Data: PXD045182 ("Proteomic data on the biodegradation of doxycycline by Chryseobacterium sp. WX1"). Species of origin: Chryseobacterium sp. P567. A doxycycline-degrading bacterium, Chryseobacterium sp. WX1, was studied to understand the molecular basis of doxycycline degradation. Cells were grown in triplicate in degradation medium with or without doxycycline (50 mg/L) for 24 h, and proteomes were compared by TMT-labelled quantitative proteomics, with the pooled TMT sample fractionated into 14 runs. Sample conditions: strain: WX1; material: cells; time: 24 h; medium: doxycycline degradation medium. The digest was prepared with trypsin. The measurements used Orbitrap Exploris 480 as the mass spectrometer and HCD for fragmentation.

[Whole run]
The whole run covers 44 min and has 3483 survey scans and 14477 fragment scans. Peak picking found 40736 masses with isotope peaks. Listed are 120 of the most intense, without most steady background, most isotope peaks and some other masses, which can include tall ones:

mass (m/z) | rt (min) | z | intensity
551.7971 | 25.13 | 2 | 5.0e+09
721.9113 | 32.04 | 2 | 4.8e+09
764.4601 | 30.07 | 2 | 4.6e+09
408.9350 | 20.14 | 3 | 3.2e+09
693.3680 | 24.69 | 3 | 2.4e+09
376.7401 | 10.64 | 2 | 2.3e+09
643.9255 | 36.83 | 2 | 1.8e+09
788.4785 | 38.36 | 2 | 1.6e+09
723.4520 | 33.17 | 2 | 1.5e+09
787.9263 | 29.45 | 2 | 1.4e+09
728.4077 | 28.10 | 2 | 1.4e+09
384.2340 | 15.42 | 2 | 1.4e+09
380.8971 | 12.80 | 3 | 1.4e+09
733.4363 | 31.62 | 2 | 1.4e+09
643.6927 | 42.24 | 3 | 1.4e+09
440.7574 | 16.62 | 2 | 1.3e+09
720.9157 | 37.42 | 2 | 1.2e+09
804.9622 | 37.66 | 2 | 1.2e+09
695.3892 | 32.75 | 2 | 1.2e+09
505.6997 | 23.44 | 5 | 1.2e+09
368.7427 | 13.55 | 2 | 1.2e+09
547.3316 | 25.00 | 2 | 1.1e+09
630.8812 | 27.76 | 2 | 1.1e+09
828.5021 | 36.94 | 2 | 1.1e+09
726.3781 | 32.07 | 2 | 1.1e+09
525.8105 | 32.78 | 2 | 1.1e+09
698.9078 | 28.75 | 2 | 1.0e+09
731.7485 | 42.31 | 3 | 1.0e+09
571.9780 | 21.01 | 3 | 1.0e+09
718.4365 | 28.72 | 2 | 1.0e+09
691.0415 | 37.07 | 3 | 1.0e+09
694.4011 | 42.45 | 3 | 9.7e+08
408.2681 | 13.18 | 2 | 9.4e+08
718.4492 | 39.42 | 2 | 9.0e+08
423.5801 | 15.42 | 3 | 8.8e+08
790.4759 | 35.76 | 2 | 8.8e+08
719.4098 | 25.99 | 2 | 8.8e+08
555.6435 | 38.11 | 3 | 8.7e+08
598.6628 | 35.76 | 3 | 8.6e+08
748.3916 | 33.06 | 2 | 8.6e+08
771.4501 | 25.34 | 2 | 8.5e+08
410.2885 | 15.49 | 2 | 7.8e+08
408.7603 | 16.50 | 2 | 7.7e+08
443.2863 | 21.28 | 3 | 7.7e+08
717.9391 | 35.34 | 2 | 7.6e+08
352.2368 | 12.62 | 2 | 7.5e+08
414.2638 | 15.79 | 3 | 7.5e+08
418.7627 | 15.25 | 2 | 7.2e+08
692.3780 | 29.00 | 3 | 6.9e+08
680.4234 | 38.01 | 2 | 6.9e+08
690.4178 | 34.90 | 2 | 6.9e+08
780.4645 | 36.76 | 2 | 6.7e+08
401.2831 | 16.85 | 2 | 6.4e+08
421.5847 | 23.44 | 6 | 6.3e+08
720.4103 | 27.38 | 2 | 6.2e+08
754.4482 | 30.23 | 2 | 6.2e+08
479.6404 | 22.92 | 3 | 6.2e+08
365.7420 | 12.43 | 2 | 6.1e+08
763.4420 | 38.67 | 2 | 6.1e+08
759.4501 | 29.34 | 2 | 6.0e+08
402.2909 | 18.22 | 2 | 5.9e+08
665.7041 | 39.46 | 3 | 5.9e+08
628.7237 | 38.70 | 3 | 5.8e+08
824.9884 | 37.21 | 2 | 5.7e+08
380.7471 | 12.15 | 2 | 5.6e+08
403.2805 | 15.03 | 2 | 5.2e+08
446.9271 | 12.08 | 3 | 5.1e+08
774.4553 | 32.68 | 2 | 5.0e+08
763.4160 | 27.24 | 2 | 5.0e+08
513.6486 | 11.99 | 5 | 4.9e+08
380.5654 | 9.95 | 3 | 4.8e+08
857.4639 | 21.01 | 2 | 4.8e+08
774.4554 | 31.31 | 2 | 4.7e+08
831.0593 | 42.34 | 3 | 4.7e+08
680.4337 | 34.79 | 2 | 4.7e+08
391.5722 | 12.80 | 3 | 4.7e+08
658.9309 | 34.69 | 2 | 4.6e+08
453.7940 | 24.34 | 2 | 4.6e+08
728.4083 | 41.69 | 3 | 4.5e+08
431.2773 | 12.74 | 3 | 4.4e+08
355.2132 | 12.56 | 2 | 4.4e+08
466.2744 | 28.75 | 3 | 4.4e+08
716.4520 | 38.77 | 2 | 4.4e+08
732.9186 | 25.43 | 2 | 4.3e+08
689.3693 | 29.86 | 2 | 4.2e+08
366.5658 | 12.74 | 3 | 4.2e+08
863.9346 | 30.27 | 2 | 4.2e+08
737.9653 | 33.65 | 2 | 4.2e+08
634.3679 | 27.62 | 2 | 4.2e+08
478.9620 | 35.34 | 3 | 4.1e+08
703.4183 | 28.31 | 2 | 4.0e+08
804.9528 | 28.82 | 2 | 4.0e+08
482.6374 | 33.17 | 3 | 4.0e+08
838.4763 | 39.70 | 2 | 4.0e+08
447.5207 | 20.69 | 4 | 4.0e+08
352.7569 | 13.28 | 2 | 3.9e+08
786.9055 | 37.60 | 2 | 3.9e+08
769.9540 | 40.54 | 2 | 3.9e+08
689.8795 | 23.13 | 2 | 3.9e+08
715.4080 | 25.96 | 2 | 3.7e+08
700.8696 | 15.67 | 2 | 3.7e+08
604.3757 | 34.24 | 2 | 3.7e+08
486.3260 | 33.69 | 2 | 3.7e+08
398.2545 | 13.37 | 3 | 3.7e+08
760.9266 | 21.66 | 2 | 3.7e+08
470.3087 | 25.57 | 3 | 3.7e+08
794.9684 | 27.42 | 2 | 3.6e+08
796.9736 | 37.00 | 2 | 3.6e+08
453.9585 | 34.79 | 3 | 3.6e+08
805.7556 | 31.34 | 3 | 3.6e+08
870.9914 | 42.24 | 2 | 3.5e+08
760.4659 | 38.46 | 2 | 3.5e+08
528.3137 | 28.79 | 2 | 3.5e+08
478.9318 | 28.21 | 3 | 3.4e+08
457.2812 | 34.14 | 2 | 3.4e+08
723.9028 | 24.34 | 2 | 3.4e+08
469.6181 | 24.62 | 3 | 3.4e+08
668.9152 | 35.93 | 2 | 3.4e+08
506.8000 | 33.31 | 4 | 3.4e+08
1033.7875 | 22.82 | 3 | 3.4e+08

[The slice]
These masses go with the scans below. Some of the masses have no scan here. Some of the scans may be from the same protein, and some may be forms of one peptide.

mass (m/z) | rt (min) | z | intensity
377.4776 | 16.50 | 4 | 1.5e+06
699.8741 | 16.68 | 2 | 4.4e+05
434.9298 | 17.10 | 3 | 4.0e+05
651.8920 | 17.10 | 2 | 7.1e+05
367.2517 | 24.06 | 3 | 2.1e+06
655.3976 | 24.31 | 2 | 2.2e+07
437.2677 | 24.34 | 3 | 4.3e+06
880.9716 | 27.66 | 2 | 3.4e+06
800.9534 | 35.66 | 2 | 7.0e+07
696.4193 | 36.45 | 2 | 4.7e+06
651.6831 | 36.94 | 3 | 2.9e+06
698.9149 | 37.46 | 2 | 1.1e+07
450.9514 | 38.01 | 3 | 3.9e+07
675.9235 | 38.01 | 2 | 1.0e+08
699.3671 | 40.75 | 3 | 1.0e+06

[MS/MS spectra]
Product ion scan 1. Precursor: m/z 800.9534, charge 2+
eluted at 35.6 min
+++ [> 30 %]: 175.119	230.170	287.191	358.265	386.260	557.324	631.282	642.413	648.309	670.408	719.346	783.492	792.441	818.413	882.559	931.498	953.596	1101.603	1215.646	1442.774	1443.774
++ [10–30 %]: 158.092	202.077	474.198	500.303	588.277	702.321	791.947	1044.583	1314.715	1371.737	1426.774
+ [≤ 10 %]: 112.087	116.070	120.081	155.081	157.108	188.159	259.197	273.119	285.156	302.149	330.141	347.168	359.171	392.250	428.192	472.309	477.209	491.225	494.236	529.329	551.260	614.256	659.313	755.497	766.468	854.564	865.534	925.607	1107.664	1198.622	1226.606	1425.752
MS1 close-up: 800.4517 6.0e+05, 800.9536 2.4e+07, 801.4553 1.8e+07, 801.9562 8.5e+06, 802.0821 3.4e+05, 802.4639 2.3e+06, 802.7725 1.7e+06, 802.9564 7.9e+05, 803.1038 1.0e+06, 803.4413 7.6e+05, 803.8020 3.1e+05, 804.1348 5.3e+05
Fragment ions: 175.119 is y1; 347.168 is y3; 494.236 is y4; 551.260 is y5; 648.309 is y6; 719.346 is y7; 818.413 is y8; 931.498 is y9; 1044.583 is y10; 1101.603 is y11; 1215.646 is y12; 1314.715 is y13; 287.191 is b1; 386.260 is b2; 500.303 is b3; 557.324 is b4; 670.408 is b5; 783.492 is b6; 882.559 is b7; 953.596 is b8; 1107.664 is b10; 157.108 is y1-H2O; 158.092 is y1-NH3; 273.119 is y2-NH3; 330.141 is y3-NH3; 477.209 is y4-NH3; 631.282 is y6-NH3; 702.321 is y7-NH3; 1198.622 is y12-NH3; 766.468 is b6-NH3; 865.534 is b7-NH3; 259.197 is a1; 358.265 is a2; 472.309 is a3; 529.329 is a4; 642.413 is a5; 755.497 is a6; 854.564 is a7; 925.607 is a8; 791.947 is precursor-H2O++; 792.441 is precursor-NH3++; 155.081 is PG internal; 285.156 is NGI internal; 302.149 is PGF internal; 359.171 is PGFG internal; 474.198 is PGFGD internal; 112.087 is imm(R-NH3); 120.081 is imm(F); 230.170 is cleaved tag
Assignment: [TMT6plex]-GVNGILVAPGFGDR, confident, 99%

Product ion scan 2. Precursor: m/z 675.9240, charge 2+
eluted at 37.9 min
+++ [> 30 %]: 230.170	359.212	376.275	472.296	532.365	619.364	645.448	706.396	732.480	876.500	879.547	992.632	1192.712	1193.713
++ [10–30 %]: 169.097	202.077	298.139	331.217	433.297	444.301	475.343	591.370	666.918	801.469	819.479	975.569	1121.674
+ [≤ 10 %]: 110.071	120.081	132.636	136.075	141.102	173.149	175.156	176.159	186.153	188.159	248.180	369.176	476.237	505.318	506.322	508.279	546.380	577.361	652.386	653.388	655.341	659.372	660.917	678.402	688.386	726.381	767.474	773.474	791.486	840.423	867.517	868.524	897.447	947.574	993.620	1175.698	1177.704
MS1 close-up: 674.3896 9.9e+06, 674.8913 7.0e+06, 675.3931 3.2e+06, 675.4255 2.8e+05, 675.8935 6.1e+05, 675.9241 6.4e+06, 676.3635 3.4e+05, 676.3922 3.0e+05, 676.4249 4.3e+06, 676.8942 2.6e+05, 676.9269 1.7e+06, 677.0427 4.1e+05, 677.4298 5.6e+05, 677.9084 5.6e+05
Fragment ions: 376.275 is y1; 475.343 is y2; 532.365 is y3; 645.448 is y4; 732.480 is y5; 879.547 is y6; 992.632 is y7; 359.212 is b1; 472.296 is b2; 619.364 is b3; 706.396 is b4; 819.479 is b5; 876.500 is b6; 975.569 is b7; 688.386 is b4-H2O; 801.469 is b5-H2O; 331.217 is a1; 444.301 is a2; 591.370 is a3; 678.402 is a4; 791.486 is a5; 947.574 is a7; 666.918 is precursor-H2O++; 120.081 is imm(F); 230.170 is cleaved tag
Assignment: [TMT6plex]-ELFSLGVK[TMT6plex], confident, 99%

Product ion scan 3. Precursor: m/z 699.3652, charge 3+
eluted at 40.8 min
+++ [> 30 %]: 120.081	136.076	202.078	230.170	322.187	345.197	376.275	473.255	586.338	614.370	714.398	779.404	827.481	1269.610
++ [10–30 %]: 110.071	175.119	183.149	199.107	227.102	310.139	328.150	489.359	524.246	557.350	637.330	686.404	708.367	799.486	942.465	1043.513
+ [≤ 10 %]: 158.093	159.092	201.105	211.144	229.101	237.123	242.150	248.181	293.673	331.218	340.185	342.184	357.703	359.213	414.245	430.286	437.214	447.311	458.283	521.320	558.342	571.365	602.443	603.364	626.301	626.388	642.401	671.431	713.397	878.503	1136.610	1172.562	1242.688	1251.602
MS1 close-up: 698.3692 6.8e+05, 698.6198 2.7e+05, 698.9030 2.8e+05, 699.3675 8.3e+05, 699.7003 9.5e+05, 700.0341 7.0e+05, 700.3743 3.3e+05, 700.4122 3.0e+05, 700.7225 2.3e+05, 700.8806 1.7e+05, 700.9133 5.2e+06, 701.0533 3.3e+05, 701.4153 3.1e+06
Fragment ions: 175.119 is y1; 322.187 is y2; 437.214 is y3; 524.246 is y4; 637.330 is y5; 708.367 is y6; 779.404 is y7; 942.465 is y8; 1043.513 is y9; 1172.562 is y10; 1269.610 is y11; 345.197 is b1; 473.255 is b2; 586.338 is b3; 714.398 is b4; 827.481 is b5; 158.093 is y1-NH3; 1251.602 is y11-H2O; 626.301 is y11-H2O++; 1136.610 is b8-H2O; 558.342 is a3; 686.404 is a4; 799.486 is a5; 183.149 is LP-CO internal; 199.107 is PE-CO internal; 211.144 is LP internal; 227.102 is PE internal; 242.150 is QI internal; 310.139 is PET-H2O internal; 328.150 is PET internal; 340.185 is LPE internal; 120.081 is imm(F); 136.076 is imm(Y); 230.170 is cleaved tag
Assignment: [TMT6plex]-N[Deamidated]QIQLPETYAALSDFR, confident, 98%

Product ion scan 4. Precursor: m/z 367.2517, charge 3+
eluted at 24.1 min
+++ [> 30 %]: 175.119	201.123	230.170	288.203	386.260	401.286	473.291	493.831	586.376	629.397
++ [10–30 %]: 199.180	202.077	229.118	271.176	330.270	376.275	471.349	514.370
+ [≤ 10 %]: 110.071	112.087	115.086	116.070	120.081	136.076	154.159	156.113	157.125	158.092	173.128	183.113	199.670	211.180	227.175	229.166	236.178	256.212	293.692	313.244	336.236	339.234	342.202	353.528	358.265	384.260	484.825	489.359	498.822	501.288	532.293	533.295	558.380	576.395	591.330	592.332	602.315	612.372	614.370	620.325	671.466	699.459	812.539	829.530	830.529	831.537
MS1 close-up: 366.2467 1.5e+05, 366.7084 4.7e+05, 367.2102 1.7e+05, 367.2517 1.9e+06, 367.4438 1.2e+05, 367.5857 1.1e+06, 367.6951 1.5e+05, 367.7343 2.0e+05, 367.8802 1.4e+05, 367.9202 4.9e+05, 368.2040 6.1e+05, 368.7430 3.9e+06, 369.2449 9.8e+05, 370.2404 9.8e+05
Fragment ions: 175.119 is y1; 288.203 is y2; 401.286 is y3; 514.370 is y4; 629.397 is y5; 493.831 is y6++; 471.349 is b2; 236.178 is b2++; 586.376 is b3; 293.692 is b3++; 699.459 is b4; 812.539 is b5; 158.092 is y1-NH3; 271.176 is y2-NH3; 384.260 is y3-NH3; 612.372 is y5-NH3; 484.825 is y6-H2O++; 227.175 is b2-H2O++; 558.380 is a3; 671.466 is a4; 201.123 is DL-CO internal; 229.118 is DL internal; 342.202 is DLI internal; 473.291 is K[TMT6plex]D internal; 112.087 is imm(R-NH3); 230.170 is cleaved tag
Assignment: IK[TMT6plex]DLIIR, confident, 99%

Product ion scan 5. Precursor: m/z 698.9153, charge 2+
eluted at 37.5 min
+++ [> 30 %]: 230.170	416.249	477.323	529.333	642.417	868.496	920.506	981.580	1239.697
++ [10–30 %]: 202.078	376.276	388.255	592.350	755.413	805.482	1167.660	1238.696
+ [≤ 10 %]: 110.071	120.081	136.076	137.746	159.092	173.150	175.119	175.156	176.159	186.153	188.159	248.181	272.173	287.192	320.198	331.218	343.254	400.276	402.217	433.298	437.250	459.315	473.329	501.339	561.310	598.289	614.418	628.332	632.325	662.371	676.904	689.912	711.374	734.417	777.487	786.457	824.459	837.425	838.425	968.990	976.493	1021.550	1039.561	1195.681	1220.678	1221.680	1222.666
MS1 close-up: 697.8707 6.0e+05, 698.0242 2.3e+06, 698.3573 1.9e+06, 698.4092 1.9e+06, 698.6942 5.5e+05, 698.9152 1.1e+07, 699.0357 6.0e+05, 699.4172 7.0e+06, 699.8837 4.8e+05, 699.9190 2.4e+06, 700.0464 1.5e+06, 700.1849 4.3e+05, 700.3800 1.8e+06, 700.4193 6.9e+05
Fragment ions: 376.276 is y1; 477.323 is y2; 592.350 is y3; 755.413 is y4; 868.496 is y5; 981.580 is y6; 416.249 is b1; 529.333 is b2; 642.417 is b3; 805.482 is b4; 920.506 is b5; 1021.550 is b6; 459.315 is y2-H2O; 388.255 is a1; 501.339 is a2; 614.418 is a3; 777.487 is a4; 689.912 is precursor-H2O++; 136.076 is imm(Y); 159.092 is imm(W); 230.170 is cleaved tag
Assignment: [TMT6plex]-WILYDTK[TMT6plex], confident, 99%

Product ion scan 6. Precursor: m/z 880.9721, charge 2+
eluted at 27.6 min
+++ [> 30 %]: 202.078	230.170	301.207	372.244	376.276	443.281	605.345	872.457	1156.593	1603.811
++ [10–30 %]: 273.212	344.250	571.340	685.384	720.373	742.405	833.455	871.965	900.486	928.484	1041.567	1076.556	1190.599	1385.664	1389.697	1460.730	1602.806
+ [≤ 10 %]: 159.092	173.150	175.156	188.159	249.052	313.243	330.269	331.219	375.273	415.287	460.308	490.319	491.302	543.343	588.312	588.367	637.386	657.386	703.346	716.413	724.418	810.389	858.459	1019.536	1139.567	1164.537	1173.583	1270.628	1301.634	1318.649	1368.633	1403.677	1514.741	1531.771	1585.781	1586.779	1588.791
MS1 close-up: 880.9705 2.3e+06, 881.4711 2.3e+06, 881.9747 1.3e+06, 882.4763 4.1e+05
Fragment ions: 376.276 is y1; 491.302 is y2; 605.345 is y3; 720.373 is y4; 833.455 is y5; 1019.536 is y6; 1076.556 is y7; 1190.599 is y8; 1318.649 is y9; 1389.697 is y10; 1460.730 is y11; 301.207 is b1; 372.244 is b2; 443.281 is b3; 571.340 is b4; 685.384 is b5; 742.405 is b6; 928.484 is b7; 1041.567 is b8; 1156.593 is b9; 1270.628 is b10; 1385.664 is b11; 703.346 is y4-NH3; 1173.583 is y8-NH3; 1301.634 is y9-NH3; 1139.567 is b9-NH3; 1368.633 is b11-NH3; 273.212 is a1; 344.250 is a2; 415.287 is a3; 543.343 is a4; 657.386 is a5; 900.486 is a7; 871.965 is precursor-H2O++; 872.457 is precursor-NH3++; 159.092 is imm(W); 230.170 is cleaved tag
Assignment: [TMT6plex]-AAAQNGWLDNDK[TMT6plex], confident, 99%

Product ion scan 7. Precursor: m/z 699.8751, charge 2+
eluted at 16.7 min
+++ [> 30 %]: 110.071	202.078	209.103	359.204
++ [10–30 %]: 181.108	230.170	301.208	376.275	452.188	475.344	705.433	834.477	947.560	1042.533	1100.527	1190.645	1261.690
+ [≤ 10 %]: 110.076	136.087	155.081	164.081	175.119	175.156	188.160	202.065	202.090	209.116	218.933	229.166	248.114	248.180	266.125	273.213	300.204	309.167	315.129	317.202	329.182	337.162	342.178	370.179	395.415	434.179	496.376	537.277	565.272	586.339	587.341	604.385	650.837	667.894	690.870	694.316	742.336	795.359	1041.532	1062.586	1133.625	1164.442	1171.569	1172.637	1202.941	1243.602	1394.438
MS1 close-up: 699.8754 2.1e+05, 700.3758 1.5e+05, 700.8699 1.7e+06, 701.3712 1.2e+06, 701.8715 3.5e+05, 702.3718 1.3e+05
Fragment ions: 376.275 is y1; 475.344 is y2; 604.385 is y3; 705.433 is y4; 834.477 is y5; 947.560 is y6; 1062.586 is y7; 1133.625 is y8; 1190.645 is y9; 1261.690 is y10; 209.103 is b2; 266.125 is b3; 337.162 is b4; 452.188 is b5; 565.272 is b6; 694.316 is b7; 795.359 is b8; 1172.637 is y9-H2O; 248.114 is b3-H2O; 434.179 is b5-H2O; 181.108 is a2; 309.167 is a4; 537.277 is a6; 690.870 is precursor-H2O++; 315.129 is AGAD internal; 110.071 is imm(H); 230.170 is cleaved tag
Assignment: HAGADLETEVK[TMT6plex], confident, 99%

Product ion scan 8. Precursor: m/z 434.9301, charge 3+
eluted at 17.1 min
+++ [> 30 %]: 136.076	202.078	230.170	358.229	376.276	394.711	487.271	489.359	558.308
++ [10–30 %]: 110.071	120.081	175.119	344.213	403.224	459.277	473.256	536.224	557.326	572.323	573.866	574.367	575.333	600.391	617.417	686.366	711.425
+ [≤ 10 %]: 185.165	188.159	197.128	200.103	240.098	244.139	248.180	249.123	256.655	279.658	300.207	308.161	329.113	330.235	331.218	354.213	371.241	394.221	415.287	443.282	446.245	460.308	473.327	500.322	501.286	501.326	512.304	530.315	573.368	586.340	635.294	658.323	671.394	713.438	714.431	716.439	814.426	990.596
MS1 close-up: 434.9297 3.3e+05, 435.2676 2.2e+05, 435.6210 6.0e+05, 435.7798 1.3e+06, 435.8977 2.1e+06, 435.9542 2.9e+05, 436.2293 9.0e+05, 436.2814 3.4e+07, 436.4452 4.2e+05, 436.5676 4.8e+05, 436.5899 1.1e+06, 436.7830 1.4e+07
Fragment ions: 376.276 is y1; 489.359 is y2; 617.417 is y3; 358.229 is b1; 487.271 is b2; 558.308 is b3; 686.366 is b4; 814.426 is b5; 600.391 is y3-NH3; 330.235 is a1; 459.277 is a2; 530.315 is a3; 200.103 is AQ internal; 230.170 is cleaved tag
Assignment: [TMT6plex]-QEAQQLK[TMT6plex], fairly confident, 95%

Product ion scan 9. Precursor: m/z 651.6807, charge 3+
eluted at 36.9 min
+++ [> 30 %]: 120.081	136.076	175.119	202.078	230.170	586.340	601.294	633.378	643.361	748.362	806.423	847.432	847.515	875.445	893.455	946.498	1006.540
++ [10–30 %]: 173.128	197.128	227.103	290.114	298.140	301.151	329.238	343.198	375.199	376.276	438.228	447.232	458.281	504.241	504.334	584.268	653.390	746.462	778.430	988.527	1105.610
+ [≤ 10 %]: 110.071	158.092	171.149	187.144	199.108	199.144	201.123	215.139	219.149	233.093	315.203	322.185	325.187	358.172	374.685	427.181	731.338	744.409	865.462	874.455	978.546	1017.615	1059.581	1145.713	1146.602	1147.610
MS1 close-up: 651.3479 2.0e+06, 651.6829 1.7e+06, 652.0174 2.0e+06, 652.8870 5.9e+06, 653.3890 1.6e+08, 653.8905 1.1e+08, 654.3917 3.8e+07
Fragment ions: 175.119 is y1; 375.199 is y3; 504.241 is y4; 601.294 is y5; 301.151 is y5++; 748.362 is y6; 374.685 is y6++; 847.432 is y7; 946.498 is y8; 1059.581 is y9; 458.281 is b2; 586.340 is b3; 643.361 is b4; 806.423 is b5; 893.455 is b6; 1006.540 is b7; 1105.610 is b8; 158.092 is y1-NH3; 358.172 is y3-NH3; 584.268 is y5-NH3; 731.338 is y6-NH3; 875.445 is b6-H2O; 988.527 is b7-H2O; 778.430 is a5; 865.462 is a6; 978.546 is a7; 171.149 is VV-CO internal; 173.128 is SL-CO internal; 199.108 is PE-CO internal; 199.144 is VV internal; 201.123 is SL internal; 227.103 is PE internal; 298.140 is PEA internal; 427.181 is PEAE internal; 120.081 is imm(F); 136.076 is imm(Y); 230.170 is cleaved tag
Assignment: [TMT6plex]-IDQGYSLVVFPEAER at M+1, confident, 99%

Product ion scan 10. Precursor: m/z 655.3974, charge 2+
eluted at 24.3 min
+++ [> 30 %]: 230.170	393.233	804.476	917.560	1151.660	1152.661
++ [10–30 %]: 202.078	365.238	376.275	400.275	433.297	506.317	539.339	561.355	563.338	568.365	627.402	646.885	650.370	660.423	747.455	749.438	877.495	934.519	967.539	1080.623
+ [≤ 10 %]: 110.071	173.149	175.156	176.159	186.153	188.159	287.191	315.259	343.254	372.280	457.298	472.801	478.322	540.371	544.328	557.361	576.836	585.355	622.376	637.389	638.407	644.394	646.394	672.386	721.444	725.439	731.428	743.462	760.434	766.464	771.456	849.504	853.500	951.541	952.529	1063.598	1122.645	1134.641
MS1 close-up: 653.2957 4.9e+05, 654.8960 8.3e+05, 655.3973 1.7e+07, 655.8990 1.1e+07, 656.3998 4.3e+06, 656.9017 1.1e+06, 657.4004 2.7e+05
Fragment ions: 376.275 is y1; 433.297 is y2; 561.355 is y3; 660.423 is y4; 747.455 is y5; 804.476 is y6; 917.560 is y7; 393.233 is b1; 506.317 is b2; 563.338 is b3; 650.370 is b4; 749.438 is b5; 877.495 is b6; 934.519 is b7; 544.328 is y3-NH3; 731.428 is b5-H2O; 365.238 is a1; 478.322 is a2; 622.376 is a4; 721.444 is a5; 849.504 is a6; 646.394 is precursor-H2O++; 646.885 is precursor-NH3++; 230.170 is cleaved tag
Assignment: [TMT6plex]-YIGSVQGK[TMT6plex], confident, 99%

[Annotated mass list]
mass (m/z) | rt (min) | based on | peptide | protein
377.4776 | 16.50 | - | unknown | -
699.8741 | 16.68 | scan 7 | HAGADLETEVK[TMT6plex] | pyrG
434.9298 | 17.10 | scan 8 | [TMT6plex]-QEAQQLK[TMT6plex] | DUF4268 domain-containing protein (A0AAD0YZM4)
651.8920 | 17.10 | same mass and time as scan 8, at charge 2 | [TMT6plex]-QEAQQLK[TMT6plex] | DUF4268 domain-containing protein (A0AAD0YZM4)
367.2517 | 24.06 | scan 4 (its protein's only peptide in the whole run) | IK[TMT6plex]DLIIR | AMP-binding protein (A0A411DJU1) (rests on one peptide)
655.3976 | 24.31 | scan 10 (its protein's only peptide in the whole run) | [TMT6plex]-YIGSVQGK[TMT6plex] | Glycerol acyltransferase (A0A411DNV2) (rests on one peptide)
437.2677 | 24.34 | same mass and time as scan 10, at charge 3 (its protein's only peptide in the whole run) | [TMT6plex]-YIGSVQGK[TMT6plex] | Glycerol acyltransferase (A0A411DNV2) (rests on one peptide)
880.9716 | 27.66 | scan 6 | [TMT6plex]-AAAQNGWLDNDK[TMT6plex] | hemB
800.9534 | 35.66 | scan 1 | [TMT6plex]-GVNGILVAPGFGDR | pyrG
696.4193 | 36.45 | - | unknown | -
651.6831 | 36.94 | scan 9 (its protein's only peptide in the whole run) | [TMT6plex]-IDQGYSLVVFPEAER at M+1 | a variant or close relative of Glycerol acyltransferase (A0A411DNV2) (rests on one peptide)
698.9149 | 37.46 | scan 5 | [TMT6plex]-WILYDTK[TMT6plex] | DUF4268 domain-containing protein (A0AAD0YZM4)
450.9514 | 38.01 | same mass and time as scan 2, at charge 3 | [TMT6plex]-ELFSLGVK[TMT6plex] | hemB
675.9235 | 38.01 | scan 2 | [TMT6plex]-ELFSLGVK[TMT6plex] | hemB
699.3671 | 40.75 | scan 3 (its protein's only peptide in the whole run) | [TMT6plex]-N[Deamidated]QIQLPETYAALSDFR | Uncharacterized protein (A0A411DIS4) (rests on one peptide)

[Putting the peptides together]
- Scans 1 and 7: 2 peptides of CTP synthase (pyrG, A0A411DKD5, Chryseobacterium indologenes). These scans cover residues 319-329 and 349-362 of its 535 residues.
- Scans 2 and 6: 2 peptides of Delta-aminolevulinic acid dehydratase (hemB, A0A411DJN0, Chryseobacterium indologenes). These scans cover residues 65-72 and 287-298 of its 329 residues.
- Scans 5 and 8: 2 peptides of DUF4268 domain-containing protein (EG352_22295, A0AAD0YZM4, Chryseobacterium indologenes). These scans cover residues 5-11 and 26-32 of its 142 residues.
- Scans 9 and 10: 2 peptides of Glycerol acyltransferase (EU348_12800, A0A411DNV2, Chryseobacterium indologenes) or of its close relatives.